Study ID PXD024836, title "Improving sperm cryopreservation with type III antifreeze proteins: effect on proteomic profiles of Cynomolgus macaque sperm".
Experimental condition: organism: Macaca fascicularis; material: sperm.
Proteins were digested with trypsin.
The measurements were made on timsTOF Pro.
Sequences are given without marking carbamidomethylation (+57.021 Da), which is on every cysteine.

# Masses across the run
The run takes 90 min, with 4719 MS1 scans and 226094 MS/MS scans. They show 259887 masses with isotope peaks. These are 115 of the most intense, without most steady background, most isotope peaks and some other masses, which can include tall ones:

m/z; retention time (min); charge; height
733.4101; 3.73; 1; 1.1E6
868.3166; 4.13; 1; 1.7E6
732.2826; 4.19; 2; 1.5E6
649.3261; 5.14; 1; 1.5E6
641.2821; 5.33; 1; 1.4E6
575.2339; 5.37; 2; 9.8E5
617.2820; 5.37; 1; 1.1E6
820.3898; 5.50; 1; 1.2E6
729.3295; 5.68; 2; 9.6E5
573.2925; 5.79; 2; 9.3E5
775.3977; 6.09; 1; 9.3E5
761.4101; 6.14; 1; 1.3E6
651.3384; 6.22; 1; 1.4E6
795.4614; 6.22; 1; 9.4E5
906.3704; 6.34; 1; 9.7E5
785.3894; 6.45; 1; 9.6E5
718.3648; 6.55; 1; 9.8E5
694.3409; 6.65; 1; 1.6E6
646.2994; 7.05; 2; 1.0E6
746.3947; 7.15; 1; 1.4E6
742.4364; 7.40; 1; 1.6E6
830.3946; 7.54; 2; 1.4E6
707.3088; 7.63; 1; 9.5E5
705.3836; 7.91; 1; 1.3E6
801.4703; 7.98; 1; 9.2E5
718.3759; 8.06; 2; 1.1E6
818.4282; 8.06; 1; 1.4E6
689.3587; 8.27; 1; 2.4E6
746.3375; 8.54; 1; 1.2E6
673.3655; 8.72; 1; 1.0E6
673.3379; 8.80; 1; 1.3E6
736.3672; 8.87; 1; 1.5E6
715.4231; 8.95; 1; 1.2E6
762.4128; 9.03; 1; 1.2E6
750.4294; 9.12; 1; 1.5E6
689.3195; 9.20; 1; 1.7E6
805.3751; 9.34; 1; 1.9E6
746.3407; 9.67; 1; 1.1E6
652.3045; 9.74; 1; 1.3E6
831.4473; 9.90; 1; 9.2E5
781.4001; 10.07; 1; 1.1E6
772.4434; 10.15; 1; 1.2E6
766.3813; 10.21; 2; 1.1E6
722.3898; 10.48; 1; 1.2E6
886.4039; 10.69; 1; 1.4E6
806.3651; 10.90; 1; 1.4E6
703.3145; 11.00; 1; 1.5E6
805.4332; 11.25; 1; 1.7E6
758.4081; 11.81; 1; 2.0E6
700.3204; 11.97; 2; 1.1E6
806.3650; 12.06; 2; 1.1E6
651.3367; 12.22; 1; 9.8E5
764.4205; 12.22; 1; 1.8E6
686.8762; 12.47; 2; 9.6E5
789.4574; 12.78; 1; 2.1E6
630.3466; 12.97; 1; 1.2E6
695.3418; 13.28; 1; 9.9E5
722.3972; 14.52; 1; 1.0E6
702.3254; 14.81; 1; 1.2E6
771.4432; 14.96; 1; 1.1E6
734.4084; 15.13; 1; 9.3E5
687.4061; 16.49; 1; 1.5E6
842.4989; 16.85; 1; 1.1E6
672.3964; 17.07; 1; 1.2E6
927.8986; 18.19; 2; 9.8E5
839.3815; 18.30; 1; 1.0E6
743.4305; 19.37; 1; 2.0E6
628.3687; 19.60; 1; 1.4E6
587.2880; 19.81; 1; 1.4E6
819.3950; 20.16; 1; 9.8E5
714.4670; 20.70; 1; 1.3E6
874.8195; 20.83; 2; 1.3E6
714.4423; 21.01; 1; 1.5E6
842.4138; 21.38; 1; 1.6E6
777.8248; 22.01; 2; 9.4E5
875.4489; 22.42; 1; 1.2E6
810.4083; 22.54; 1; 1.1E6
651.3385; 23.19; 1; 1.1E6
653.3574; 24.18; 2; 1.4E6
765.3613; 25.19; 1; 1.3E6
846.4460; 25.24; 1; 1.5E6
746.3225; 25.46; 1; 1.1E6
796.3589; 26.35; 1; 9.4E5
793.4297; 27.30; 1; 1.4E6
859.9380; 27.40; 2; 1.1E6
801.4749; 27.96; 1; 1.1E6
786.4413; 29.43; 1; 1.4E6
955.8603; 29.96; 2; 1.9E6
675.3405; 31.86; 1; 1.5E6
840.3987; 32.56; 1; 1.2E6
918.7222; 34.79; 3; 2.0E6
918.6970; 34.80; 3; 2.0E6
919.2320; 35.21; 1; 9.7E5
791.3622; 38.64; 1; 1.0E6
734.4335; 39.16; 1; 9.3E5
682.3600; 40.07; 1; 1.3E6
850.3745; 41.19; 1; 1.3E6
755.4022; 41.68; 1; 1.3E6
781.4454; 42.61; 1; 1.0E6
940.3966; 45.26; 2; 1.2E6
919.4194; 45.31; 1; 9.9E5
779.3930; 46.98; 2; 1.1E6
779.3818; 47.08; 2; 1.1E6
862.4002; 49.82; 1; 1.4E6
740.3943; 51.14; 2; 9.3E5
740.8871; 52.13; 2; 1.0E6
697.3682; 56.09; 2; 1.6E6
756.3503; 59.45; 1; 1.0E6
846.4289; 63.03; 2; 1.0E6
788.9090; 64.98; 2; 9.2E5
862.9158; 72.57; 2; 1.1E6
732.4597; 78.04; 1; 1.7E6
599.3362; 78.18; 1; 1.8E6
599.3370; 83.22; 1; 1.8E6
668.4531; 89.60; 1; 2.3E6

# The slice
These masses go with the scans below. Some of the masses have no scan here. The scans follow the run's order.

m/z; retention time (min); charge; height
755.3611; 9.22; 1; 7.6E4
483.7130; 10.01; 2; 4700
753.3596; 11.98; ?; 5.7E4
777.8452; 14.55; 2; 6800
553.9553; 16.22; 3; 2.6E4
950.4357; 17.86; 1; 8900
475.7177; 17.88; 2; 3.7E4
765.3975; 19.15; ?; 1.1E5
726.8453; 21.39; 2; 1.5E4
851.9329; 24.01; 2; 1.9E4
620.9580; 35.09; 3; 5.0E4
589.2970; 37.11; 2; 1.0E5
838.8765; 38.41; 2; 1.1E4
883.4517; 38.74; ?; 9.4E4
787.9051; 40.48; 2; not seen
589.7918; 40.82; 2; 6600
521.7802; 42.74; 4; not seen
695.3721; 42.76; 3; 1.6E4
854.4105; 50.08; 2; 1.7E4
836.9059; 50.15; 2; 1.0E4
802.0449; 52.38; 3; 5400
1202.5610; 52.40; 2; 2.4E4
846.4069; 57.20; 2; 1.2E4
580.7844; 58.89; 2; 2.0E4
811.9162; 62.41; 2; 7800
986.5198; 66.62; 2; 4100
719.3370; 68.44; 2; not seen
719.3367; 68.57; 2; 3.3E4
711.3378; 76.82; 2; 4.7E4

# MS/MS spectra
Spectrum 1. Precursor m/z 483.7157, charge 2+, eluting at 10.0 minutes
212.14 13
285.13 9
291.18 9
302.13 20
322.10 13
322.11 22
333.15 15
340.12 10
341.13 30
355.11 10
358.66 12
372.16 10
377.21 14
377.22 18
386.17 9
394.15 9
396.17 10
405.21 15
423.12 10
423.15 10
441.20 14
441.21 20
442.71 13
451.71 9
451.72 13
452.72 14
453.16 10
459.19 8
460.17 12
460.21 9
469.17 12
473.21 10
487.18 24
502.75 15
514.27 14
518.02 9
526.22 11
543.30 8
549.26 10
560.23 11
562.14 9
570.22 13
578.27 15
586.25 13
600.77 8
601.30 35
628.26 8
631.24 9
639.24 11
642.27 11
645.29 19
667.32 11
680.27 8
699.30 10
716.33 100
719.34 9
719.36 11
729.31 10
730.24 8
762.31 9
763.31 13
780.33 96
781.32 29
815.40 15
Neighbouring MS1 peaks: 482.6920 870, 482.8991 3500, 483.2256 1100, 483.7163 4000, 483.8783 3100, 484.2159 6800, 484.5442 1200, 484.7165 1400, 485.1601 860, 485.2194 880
Rank 1: SVDSHFM(ox)K - very high
Peak identities:
ion	m/z
y3	441.21
y4	578.27
y5^2	333.15
y6	780.33
b3	302.13
b5	526.22
y4-64	514.27
y5-64	601.30
y6-64	716.33
y6-18	762.31
y7-64	815.40

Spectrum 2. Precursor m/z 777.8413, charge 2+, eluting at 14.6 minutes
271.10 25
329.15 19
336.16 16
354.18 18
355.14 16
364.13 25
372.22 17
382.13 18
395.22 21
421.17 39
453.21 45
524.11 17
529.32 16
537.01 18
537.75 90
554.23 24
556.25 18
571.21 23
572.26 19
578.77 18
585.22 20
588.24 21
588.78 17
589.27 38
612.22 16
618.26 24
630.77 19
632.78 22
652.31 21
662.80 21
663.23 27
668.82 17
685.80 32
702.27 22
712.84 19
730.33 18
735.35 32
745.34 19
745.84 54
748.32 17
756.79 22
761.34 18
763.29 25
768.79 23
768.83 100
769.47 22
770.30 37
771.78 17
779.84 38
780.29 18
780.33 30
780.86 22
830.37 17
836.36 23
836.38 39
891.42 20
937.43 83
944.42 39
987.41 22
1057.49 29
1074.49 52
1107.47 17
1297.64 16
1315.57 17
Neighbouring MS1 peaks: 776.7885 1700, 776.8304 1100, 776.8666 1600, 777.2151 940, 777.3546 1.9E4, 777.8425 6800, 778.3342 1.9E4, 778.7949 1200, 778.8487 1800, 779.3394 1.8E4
Rank 1: MSYVHTTVNEMSR - moderate
Peak identities:
ion	m/z
y6	735.35
y7	836.38
y8	937.43
y9	1074.49
y9^2	537.75
y11^2	668.82
b5	618.26
y9-17	1057.49
y10-17^2	578.77
b3-18	364.13
p-18^2	768.83

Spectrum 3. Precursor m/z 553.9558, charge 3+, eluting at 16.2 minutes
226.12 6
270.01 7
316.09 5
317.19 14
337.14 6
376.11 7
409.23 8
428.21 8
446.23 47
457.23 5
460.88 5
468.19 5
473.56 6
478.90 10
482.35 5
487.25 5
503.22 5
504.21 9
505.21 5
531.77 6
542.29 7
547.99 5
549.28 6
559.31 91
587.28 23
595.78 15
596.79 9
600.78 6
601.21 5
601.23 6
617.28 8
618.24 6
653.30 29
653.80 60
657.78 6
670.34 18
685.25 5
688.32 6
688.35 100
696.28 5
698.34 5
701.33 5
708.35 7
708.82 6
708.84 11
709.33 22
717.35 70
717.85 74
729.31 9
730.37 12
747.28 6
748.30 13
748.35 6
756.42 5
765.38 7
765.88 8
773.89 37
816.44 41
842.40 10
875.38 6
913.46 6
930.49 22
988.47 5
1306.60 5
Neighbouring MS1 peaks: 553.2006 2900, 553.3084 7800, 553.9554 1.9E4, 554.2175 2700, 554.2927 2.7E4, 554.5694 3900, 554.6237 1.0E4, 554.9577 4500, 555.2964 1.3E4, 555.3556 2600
Rank 1: ILKDEMNKEIEAAR - very high
Peak identities:
ion	m/z
y3	317.19
y4	446.23
y5	559.31
y6	688.35
y7	816.44
y8	930.49
y10^2	595.78
y11^2	653.30
y12^2	717.35
y13^2	773.89
b6	730.37
y5-17	542.29
y6-18	670.34
y8-17	913.46
y8-17^2	457.23
y10-17^2	587.28
y12-18^2	708.35
y12-17^2	708.84
y13-17^2	765.38
DEM internal	376.11
EMNK internal	503.22
y12^2 iso1	717.85

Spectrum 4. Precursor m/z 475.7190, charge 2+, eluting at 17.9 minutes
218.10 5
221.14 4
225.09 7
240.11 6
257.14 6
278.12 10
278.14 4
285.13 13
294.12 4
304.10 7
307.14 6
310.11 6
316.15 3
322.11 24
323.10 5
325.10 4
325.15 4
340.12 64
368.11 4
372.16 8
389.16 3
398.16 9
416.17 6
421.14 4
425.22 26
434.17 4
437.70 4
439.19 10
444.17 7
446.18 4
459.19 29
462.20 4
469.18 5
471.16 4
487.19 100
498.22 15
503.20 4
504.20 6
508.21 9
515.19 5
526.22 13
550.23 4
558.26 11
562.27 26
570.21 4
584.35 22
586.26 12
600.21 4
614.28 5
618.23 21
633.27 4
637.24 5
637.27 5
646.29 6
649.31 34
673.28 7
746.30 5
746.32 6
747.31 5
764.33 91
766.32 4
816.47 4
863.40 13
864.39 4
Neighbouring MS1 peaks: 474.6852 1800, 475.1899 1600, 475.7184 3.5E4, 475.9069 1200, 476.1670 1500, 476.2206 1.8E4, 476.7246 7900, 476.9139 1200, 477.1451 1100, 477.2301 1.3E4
Against scan 1, the neutral mass is about 15.99 Da lighter. Shared peaks include scan 1's b5. Shifted by that mass, divided by the ion's charge: scan 1's y3 to 425.22, y4 to 562.27, y5^2 to 325.15, y6 to 764.33.
Rank 1: SVDSHFMK - very high
Peak identities:
ion	m/z
y3	425.22
y4	562.27
y5	649.31
y5^2	325.15
y6	764.33
y7	863.40
b4	389.16
b5	526.22
b6	673.28
y5-18^2	316.15
y6-18	746.32
y6-17	747.31
b5-18	508.21
a5	498.22
DSH-18 internal	322.11
DSH internal	340.12
SHF internal	372.16
HFM internal	416.17
DSHF internal	487.19
SHFM internal	503.20

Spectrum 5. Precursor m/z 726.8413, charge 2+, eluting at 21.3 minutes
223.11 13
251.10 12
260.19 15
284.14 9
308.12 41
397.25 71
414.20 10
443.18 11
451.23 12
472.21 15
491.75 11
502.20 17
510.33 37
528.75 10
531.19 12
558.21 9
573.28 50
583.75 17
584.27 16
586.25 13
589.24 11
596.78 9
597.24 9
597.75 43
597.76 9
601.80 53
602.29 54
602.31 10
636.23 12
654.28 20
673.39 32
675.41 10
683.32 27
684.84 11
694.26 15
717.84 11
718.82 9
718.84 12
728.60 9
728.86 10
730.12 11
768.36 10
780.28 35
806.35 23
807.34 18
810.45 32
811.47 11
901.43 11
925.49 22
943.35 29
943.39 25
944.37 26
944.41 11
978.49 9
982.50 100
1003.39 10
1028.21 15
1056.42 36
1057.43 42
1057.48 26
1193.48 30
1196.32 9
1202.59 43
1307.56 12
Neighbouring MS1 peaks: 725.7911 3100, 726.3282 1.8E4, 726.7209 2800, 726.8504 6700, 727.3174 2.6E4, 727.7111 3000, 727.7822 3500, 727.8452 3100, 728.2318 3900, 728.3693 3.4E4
Rank 1: SYGYGDHYIHIK - very high
Peak identities:
ion	m/z
y2	260.19
y3	397.25
y4	510.33
y5	673.39
y6	810.45
y7	925.49
y8	982.50
y8^2	491.75
y9^2	573.28
y10	1202.59
y10^2	601.80
y11^2	683.32
b2	251.10
b3	308.12
b7	780.28
b8	943.35
b9	1056.42
b10	1193.48
b10^2	597.24
a2	223.11
p-18^2	717.84
b9 iso1	1057.43

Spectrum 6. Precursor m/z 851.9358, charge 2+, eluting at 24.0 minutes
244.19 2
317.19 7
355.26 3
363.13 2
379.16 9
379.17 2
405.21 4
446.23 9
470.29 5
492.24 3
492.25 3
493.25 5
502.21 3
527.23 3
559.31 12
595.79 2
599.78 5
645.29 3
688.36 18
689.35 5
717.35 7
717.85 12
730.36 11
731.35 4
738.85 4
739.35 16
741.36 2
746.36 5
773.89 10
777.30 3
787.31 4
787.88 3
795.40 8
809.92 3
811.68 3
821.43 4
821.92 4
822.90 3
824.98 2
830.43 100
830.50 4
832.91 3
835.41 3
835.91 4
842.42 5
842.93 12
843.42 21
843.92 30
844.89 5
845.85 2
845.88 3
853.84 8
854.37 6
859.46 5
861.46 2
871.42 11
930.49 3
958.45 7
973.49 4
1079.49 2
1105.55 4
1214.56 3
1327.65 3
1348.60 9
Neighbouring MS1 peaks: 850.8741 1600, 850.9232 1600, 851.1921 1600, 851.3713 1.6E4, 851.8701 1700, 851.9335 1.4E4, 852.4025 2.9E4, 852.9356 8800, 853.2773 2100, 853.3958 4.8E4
Compared with scan 3, the neutral mass is about 43.01 Da heavier. The peaks in common include scan 3's y3, y4, y5 and y6. Shifted by that mass, divided by the ion's charge: that scan's y7 to 859.46, y8 to 973.49, y12^2 to 738.85, y13^2 to 795.40.
Rank 1: ILKDEMNK(carb)EIEAAR - high
Peak identities:
ion	m/z
y3	317.19
y4	446.23
y5	559.31
y6	688.36
y7	859.46
y8	973.49
y11	1348.60
y12^2	738.85
y13^2	795.40
b3	355.26
b4	470.29
p-18^2	842.93
p-17^2	843.42
p-17^2 iso1	843.92

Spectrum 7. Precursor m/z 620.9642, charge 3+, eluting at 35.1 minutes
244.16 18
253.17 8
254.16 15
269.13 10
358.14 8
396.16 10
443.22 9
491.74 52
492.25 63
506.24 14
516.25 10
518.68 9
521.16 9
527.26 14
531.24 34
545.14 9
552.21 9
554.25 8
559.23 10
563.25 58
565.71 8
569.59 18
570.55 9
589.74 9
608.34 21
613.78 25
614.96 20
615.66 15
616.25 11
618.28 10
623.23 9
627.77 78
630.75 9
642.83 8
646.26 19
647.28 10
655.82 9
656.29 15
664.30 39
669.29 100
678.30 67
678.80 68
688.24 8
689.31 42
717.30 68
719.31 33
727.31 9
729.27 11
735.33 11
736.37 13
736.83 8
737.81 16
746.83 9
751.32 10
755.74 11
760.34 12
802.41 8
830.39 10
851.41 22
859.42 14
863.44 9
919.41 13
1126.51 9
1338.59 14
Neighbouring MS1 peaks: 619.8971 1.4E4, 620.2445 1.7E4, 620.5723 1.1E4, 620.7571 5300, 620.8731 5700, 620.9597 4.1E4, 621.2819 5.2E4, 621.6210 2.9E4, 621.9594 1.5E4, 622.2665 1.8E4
Rank 1: K(carb)QCANLETAIADAEQR - low
Peak identities:
ion	m/z
y5	618.28
y6	689.31
y7	802.41
b4	531.24
p-18^3	614.96

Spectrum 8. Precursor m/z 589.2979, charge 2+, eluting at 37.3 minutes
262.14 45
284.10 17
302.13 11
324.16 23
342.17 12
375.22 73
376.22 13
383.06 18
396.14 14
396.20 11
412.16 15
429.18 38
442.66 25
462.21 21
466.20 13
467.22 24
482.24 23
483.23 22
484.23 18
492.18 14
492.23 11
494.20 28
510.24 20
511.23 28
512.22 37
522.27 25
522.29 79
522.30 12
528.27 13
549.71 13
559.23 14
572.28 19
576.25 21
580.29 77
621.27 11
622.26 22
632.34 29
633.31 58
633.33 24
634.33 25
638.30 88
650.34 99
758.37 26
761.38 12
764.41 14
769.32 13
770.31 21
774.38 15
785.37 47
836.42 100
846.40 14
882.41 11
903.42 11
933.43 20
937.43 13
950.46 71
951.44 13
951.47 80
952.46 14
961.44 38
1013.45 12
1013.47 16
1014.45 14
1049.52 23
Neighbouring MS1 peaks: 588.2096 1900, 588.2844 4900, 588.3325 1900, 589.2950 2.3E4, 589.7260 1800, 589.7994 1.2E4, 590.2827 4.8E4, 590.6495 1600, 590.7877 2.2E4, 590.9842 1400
Rank 1: QVNWQFIDK - very high
Peak identities:
ion	m/z
y2	262.14
y3	375.22
y4	522.29
y5	650.34
y6	836.42
y7	950.46
b3	342.17
y5-18	632.34
b3-18	324.16
b4-18	510.24
b4-17	511.23
b5-18	638.30
b6-18	785.37
b8-18	1013.47
b8-17	1014.45
p-18^2	580.29
NWQ internal	429.18
NWQF internal	576.25
y7 iso1	951.47

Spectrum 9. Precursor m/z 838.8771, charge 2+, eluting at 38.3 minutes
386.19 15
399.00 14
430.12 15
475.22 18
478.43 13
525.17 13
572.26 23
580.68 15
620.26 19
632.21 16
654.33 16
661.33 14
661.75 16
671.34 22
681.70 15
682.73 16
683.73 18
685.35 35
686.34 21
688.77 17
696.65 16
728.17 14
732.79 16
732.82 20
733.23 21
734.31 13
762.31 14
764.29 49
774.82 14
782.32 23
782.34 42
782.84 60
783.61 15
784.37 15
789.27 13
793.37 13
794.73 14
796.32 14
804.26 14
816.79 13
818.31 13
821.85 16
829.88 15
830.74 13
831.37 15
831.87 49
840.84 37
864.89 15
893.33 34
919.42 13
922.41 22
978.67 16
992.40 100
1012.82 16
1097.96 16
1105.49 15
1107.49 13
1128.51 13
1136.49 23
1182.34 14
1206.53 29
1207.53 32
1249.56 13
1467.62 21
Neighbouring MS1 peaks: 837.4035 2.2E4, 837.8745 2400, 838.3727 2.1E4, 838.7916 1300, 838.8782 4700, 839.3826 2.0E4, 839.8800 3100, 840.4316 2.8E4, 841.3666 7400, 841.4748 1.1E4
Rank 1: LPMETLVEECGENR - high
Peak identities:
ion	m/z
y4	475.22
y6	764.29
y7	893.33
y8	992.40
y9	1105.49
y10	1206.53
y13^2	782.34
b5	572.26
b6	685.35
p-18^2	829.88
PMETLV internal	671.34
y13^2 iso1	782.84
y10 iso1	1207.53

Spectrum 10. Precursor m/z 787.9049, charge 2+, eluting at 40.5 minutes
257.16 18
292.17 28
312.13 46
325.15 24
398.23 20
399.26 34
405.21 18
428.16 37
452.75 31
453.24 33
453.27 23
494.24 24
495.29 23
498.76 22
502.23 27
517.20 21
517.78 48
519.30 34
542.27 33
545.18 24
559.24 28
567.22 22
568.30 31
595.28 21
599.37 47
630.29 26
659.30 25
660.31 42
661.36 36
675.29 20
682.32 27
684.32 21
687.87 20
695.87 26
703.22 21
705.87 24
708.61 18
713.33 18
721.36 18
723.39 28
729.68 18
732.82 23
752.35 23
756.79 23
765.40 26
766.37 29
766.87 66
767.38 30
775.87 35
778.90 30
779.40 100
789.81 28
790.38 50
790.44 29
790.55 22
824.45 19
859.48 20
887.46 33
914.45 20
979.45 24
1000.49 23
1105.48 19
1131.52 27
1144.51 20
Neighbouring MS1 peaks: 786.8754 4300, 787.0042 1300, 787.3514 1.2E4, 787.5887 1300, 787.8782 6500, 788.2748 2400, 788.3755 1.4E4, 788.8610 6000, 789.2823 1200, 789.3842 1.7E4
Rank 1: EALLDESRPLFER - high
Peak identities:
ion	m/z
y5	661.36
y7^2	452.75
y11^2	687.87
y12^2	723.39
b5	542.27
b8	914.45
y7-17	887.46
y9-17	1131.52
p-18^2	778.90
p-17^2	779.40

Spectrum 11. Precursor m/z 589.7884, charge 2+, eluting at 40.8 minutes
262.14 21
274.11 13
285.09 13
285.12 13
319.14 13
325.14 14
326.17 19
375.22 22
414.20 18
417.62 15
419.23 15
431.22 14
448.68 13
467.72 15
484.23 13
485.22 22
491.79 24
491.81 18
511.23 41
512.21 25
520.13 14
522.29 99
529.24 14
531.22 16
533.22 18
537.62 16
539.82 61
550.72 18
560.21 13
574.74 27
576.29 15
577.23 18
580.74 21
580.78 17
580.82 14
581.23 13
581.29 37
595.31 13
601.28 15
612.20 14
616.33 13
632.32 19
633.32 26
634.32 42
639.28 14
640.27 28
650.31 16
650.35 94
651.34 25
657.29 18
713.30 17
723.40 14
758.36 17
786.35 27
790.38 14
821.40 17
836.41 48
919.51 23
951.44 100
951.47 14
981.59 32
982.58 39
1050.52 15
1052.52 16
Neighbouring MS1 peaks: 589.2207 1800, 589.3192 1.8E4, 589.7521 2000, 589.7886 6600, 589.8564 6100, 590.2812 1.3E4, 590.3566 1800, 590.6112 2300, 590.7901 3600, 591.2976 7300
Relative to scan 8, this peptide measures about 0.98 Da heavier. Shared peaks include scan 8's y2, y3, y4, y5 and y6.
Rank 1: QVN(deam)WQFIDK - very high
Peak identities:
ion	m/z
y2	262.14
y3	375.22
y4	522.29
y5	650.35
y6	836.41
y7	951.47
y8	1050.52
b4	529.24
b5	657.29
y5-18	632.32
y5-17	633.32
y7-17^2	467.72
b4-18	511.23
b4-17	512.21
b5-18	639.28
b5-17	640.27
b6-18	786.35
p-18^2	580.78
p-17^2	581.29
N(deam)WQF internal	577.23

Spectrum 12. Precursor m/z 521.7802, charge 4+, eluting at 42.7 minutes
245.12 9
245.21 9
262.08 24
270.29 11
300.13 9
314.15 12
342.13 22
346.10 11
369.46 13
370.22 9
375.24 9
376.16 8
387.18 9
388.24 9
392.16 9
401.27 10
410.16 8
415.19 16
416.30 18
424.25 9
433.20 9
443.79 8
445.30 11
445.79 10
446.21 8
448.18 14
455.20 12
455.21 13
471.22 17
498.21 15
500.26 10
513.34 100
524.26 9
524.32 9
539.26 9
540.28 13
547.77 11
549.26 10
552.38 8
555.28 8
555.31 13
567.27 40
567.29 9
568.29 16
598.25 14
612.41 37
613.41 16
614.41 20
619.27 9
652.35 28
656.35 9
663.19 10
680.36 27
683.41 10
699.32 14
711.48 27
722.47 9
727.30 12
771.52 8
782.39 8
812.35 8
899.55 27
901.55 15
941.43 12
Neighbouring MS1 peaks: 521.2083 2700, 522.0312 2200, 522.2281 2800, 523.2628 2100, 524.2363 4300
Rank 1: TCPKPDELPFSTVVPLKR - high
Peak identities:
ion	m/z
y4	513.34
y5	612.41
y6	711.48
y8	899.55
b2	262.08
b8	941.43
b8^2	471.22
PKPDE internal	567.27
PKPDEL internal	680.36

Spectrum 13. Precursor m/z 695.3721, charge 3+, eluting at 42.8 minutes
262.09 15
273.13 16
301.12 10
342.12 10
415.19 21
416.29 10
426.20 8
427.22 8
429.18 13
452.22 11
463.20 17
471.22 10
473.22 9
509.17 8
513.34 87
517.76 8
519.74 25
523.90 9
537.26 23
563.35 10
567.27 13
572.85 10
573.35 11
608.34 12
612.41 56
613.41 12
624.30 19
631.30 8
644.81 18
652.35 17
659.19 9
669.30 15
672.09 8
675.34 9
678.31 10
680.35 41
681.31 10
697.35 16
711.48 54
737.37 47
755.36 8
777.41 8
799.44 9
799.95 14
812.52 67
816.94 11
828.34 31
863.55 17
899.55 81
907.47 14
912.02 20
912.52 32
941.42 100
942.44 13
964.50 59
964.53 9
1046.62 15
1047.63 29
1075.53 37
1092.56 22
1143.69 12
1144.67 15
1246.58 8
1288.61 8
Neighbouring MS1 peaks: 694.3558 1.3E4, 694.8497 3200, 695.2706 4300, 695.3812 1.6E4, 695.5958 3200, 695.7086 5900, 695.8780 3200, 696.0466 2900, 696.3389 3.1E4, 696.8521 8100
Same neutral mass as scan 12, at another charge and at about the same time. Shared peaks include scan 12's b2, b8, b8^2, y4, y5, y6 and y8.
Rank 1: TCPKPDELPFSTVVPLKR - very high
Peak identities:
ion	m/z
y3	416.29
y4	513.34
y5	612.41
y6	711.48
y7	812.52
y8	899.55
y9	1046.62
y10	1143.69
y14^2	799.44
y16^2	912.02
y16^3	608.34
b2	262.09
b7	828.34
b8	941.42
b8^2	471.22
b9^2	519.74
y10-18^2	563.35
b6-18	681.31
b12-18^2	678.31
PKPDE internal	567.27
PKPDEL internal	680.35
y14^2 iso1	799.95
y16^2 iso1	912.52

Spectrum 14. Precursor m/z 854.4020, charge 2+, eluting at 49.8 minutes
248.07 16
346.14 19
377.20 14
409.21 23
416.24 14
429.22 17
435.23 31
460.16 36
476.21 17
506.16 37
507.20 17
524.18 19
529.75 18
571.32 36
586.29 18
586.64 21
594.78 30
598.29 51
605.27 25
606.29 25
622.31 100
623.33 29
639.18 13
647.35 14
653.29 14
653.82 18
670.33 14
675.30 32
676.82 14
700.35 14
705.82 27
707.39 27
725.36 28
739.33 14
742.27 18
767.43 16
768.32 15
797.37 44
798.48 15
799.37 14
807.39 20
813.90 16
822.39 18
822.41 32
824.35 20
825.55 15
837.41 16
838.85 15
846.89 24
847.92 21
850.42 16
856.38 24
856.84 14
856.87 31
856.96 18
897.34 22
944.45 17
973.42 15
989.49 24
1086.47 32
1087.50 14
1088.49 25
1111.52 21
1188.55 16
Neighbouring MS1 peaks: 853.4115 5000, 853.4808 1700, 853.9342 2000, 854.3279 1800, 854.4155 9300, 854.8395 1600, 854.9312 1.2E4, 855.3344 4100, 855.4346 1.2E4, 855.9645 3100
Rank 1: PTVHYNM(ox)GGIPTNYK - low
Peak identities:
ion	m/z
y5	622.31
y12^2	705.82
b4	435.23
b5	598.29
b9	973.42
b10	1086.47
y14-17^2	797.37

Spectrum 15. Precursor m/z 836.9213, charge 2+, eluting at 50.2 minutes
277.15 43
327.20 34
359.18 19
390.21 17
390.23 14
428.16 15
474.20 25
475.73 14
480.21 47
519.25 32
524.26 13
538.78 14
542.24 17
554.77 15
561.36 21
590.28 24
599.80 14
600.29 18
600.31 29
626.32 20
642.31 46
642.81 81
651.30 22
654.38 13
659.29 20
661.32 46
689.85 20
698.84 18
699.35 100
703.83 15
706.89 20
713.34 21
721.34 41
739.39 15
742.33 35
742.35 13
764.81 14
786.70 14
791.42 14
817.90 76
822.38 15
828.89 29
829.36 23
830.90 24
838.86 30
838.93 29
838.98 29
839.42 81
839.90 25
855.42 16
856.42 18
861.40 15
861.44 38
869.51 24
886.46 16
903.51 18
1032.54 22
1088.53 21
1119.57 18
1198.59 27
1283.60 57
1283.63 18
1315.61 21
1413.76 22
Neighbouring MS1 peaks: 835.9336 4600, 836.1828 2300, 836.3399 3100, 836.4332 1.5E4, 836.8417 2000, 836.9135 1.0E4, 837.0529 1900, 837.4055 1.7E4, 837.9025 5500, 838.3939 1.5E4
Rank 1: YILPTETIYVGEM(ox)K - high
Peak identities:
ion	m/z
y4	480.21
y6	742.35
y7	855.42
y11	1283.63
y11^2	642.31
y12^2	698.84
b2	277.15
b3	390.23
y7-64	791.42
y12-18^2	689.85

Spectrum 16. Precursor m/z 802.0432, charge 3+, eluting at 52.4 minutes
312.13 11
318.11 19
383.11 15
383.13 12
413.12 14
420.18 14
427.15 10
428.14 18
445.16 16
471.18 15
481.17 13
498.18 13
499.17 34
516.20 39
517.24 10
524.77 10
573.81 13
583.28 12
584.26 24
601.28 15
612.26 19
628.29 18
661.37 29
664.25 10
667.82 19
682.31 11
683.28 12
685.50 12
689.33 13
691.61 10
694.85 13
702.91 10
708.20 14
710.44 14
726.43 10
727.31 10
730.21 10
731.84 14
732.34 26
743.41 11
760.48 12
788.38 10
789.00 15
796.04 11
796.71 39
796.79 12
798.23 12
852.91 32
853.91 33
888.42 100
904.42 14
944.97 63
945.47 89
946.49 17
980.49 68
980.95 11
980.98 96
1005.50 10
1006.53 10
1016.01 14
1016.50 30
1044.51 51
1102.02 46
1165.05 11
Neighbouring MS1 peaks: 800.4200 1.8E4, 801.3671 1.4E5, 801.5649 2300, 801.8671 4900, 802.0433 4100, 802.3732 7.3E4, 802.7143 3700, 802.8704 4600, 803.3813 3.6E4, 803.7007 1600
Rank 1: SNDGAALAELEEQAASADKPNFR - very high
Peak identities:
ion	m/z
y5	661.37
y9	1005.50
y13^2	731.84
y14^2	788.38
y15^2	852.91
y16^2	888.42
y17^2	944.97
y18^2	980.49
y19^2	1016.01
y20^2	1044.51
y21^2	1102.02
b5	445.16
b6	516.20
b5-18	427.15
b5-17	428.14
b6-18	498.18
b6-17	499.17
b7-17	612.26
b8-18	682.31
b8-17	683.28
p-18^3	796.04
y17^2 iso1	945.47
y18^2 iso1	980.98
y19^2 iso1	1016.50

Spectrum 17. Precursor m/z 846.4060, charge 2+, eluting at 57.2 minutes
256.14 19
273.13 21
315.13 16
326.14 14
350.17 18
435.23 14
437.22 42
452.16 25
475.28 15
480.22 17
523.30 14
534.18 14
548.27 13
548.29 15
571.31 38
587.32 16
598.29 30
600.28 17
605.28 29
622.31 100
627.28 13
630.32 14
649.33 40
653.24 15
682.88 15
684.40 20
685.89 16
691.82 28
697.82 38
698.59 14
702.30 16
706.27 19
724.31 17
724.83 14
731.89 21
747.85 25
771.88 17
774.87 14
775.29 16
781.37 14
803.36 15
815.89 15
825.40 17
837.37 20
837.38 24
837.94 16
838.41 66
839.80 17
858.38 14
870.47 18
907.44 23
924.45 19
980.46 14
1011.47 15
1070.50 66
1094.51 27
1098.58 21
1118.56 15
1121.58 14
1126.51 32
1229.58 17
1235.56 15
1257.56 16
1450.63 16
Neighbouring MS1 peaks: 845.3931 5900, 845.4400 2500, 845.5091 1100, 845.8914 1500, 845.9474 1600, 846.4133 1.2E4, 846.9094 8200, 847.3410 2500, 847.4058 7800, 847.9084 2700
Rank 1: PTVHYNMGGIPTNYK - moderate
Peak identities:
ion	m/z
y5	622.31
y12^2	697.82
b4	435.23
b5	598.29
b10	1070.50
b13^2	691.82

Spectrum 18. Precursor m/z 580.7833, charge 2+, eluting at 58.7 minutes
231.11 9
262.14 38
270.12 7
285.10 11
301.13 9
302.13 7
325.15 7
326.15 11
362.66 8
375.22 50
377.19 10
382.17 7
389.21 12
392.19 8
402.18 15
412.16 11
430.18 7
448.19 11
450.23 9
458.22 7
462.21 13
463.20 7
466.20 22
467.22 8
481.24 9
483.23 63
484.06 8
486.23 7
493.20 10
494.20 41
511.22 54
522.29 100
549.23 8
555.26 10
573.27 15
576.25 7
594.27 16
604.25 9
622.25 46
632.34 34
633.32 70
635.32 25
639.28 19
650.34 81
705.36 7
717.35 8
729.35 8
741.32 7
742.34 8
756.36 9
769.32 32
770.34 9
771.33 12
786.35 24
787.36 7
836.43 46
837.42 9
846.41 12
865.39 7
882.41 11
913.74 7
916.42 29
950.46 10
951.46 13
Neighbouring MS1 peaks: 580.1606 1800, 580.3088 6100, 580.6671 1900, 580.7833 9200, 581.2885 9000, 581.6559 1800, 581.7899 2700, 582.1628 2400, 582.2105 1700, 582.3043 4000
Compared with scan 8, this peptide measures about 17.03 Da lighter. Shared peaks include scan 8's y2, y3, y4, y5, y6 and y7. Shifted by that mass: scan 8's b3 to 325.15.
Rank 1: (pyro)-QVNWQFIDK - very high
Peak identities:
ion	m/z
y2	262.14
y3	375.22
y4	522.29
y5	650.34
y6	836.43
y7	950.46
b3	325.15
b4	511.22
b5	639.28
b6	786.35
y5-18	632.34
y5-17	633.32
y7-17^2	467.22
b4-17	494.20
b5-17	622.25
b6-17	769.32
b7-17	882.41
a4	483.23
NW internal	301.13
WQF internal	462.21
NWQF internal	576.25

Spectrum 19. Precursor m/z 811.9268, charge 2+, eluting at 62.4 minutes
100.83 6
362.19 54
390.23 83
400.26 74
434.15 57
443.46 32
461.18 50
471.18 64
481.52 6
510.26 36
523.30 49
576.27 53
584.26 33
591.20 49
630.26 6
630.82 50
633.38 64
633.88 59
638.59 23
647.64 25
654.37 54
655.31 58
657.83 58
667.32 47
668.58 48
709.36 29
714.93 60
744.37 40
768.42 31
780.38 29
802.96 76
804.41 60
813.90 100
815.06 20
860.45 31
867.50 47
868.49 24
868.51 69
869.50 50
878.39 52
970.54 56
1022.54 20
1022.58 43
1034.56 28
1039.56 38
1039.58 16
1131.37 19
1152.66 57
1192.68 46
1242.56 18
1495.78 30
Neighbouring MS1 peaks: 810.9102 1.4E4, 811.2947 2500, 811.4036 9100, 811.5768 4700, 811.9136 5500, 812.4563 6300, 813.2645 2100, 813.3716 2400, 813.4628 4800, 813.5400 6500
Rank 1: no peptide assigned

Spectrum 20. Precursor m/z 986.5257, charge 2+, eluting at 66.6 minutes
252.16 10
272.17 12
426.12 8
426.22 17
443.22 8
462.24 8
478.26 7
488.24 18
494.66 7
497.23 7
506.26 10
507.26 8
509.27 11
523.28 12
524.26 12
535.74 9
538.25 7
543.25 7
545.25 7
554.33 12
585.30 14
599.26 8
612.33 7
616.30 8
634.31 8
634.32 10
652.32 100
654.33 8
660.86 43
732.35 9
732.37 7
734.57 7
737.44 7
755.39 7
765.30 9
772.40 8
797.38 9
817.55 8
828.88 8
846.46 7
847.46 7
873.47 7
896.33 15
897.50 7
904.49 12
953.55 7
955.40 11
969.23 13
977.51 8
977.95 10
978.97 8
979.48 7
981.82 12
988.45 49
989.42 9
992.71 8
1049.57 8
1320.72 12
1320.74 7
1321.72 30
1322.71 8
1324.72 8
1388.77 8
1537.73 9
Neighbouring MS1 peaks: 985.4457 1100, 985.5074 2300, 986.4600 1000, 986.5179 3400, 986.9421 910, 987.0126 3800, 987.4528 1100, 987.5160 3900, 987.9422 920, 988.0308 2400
Rank 1: EPPSLQPPPALLFPTDPR - high
Peak identities:
ion	m/z
y2	272.17
y4	488.24
y5	585.30
y6	732.37
y11^2	612.33
y12	1320.74
y12^2	660.86
y16^2	873.47
b5	524.26
b6	652.32
b5-18	506.26
b6-18	634.32
b7-17	732.35
p-18^2	977.51
PPSLQ internal	523.28

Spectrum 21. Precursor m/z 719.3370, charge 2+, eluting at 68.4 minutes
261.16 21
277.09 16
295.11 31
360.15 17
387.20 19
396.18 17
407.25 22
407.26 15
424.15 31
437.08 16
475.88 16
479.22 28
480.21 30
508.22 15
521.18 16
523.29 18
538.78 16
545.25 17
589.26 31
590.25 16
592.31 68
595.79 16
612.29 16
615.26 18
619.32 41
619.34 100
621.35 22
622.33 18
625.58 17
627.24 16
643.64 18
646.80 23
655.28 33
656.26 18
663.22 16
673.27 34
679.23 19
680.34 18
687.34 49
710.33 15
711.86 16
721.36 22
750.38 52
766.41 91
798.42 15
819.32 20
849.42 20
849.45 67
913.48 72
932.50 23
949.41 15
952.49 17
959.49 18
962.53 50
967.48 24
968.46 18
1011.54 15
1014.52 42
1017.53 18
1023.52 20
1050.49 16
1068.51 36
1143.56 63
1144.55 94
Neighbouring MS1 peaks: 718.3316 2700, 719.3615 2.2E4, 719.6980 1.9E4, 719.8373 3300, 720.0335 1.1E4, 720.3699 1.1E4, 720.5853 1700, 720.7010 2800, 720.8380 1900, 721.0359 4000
Rank 1: FM(ox)ETFFPDFIK - very high
Peak identities:
ion	m/z
y3	407.26
y5	619.34
y6	766.41
y7	913.48
y8	1014.52
y9	1143.56
b2	295.11
b3	424.15
b6	819.32
p-64^2	687.34
p-18^2	710.33

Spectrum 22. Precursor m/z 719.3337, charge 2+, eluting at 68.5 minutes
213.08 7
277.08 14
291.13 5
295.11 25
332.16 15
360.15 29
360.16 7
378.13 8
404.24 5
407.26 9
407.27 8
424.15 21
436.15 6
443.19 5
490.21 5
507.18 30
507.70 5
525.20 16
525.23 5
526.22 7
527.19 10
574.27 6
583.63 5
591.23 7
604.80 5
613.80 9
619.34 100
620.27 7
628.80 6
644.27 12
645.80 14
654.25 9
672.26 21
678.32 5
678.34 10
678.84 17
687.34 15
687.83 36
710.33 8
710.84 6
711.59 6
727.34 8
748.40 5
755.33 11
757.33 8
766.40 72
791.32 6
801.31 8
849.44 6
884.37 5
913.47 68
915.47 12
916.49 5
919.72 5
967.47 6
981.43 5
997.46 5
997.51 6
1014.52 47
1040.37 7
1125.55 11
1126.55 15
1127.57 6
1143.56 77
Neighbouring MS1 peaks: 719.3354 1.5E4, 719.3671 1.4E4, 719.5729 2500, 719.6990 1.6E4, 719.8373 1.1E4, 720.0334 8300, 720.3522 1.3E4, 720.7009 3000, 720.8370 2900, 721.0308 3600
The same precursor as scan 21 and at about the same time. Shared peaks include scan 21's b2, b3, y3, y5, y6, y7, y8 and y9.
Rank 1: FM(ox)ETFFPDFIK - very high
Peak identities:
ion	m/z
y3	407.26
y5	619.34
y6	766.40
y7	913.47
y8	1014.52
y9	1143.56
y10^2	645.80
b2	295.11
b3	424.15
b4	525.20
b5	672.26
y6-18	748.40
y9-18	1125.55
y10-64^2	613.80
b3-64	360.15
b4-18	507.18
b5-18	654.25
b6-64	755.33
a5	644.27
p-64^2	687.34
p-18^2	710.33
PD internal	213.08
M(ox)E internal	277.08
ETFF internal	525.23

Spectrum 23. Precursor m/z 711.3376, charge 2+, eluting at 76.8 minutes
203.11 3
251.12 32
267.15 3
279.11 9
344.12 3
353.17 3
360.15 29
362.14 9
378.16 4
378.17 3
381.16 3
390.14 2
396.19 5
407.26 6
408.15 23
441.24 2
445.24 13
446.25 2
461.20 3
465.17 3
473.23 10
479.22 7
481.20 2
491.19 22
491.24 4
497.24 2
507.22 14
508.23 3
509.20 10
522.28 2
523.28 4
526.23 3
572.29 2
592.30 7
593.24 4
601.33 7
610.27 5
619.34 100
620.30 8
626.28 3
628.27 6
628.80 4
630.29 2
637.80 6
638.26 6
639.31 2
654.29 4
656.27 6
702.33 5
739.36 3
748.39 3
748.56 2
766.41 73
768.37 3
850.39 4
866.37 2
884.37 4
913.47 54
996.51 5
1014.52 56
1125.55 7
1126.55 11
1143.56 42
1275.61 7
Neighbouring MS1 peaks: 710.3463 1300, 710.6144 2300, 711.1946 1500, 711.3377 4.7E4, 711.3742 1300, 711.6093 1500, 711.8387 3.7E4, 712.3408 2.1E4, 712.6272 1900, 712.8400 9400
Compared with scan 22, the neutral mass is about 15.99 Da lighter. Shared peaks include scan 22's y3, y5, y6, y7, y8 and y9. Shifted by that mass, divided by the ion's charge: scan 22's b2 to 279.11, b3 to 408.15, b4 to 509.20, b5 to 656.27, y10^2 to 637.80.
Rank 1: FMETFFPDFIK - very high
Peak identities:
ion	m/z
y3	407.26
y4	522.28
y5	619.34
y6	766.41
y7	913.47
y8	1014.52
y9	1143.56
y9^2	572.29
y10^2	637.80
b2	279.11
b3	408.15
b4	509.20
b5	656.27
y5-18	601.33
y6-18	748.39
y8-18	996.51
y9-18	1125.55
y10-18^2	628.80
b3-18	390.14
b4-18	491.19
b5-18	638.26
a2	251.12
a4	481.20
a5	628.27
p-18^2	702.33
MET-18 internal	344.12
FPD internal	360.15
MET internal	362.14
ETF internal	378.16
TFF internal	396.19
PDFI internal	473.23
FFPD internal	507.22

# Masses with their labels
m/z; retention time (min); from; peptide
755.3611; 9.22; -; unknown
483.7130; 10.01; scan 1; SVDSHFM(ox)K
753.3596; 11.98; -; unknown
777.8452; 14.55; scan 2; MSYVHTTVNEMSR (uncertain)
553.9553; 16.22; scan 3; ILKDEMNKEIEAAR
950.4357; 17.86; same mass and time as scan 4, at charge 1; SVDSHFMK
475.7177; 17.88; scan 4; SVDSHFMK
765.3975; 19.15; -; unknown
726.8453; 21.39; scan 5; SYGYGDHYIHIK
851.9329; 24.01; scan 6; ILKDEMNK(carb)EIEAAR
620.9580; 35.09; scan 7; K(carb)QCANLETAIADAEQR (only a guess)
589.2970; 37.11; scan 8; QVNWQFIDK
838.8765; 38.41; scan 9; LPMETLVEECGENR
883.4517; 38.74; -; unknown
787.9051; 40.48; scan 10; EALLDESRPLFER
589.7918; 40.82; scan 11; QVN(deam)WQFIDK
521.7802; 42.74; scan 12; TCPKPDELPFSTVVPLKR
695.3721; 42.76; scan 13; TCPKPDELPFSTVVPLKR
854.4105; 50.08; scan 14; PTVHYNM(ox)GGIPTNYK (uncertain)
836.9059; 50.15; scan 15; YILPTETIYVGEM(ox)K
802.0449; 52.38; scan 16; SNDGAALAELEEQAASADKPNFR
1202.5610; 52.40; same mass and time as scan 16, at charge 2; SNDGAALAELEEQAASADKPNFR
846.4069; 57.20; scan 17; PTVHYNMGGIPTNYK (uncertain)
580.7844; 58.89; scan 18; (pyro)-QVNWQFIDK
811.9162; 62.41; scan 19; unknown
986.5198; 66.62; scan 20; EPPSLQPPPALLFPTDPR
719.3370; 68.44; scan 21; FM(ox)ETFFPDFIK
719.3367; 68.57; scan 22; FM(ox)ETFFPDFIK
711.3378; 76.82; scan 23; FMETFFPDFIK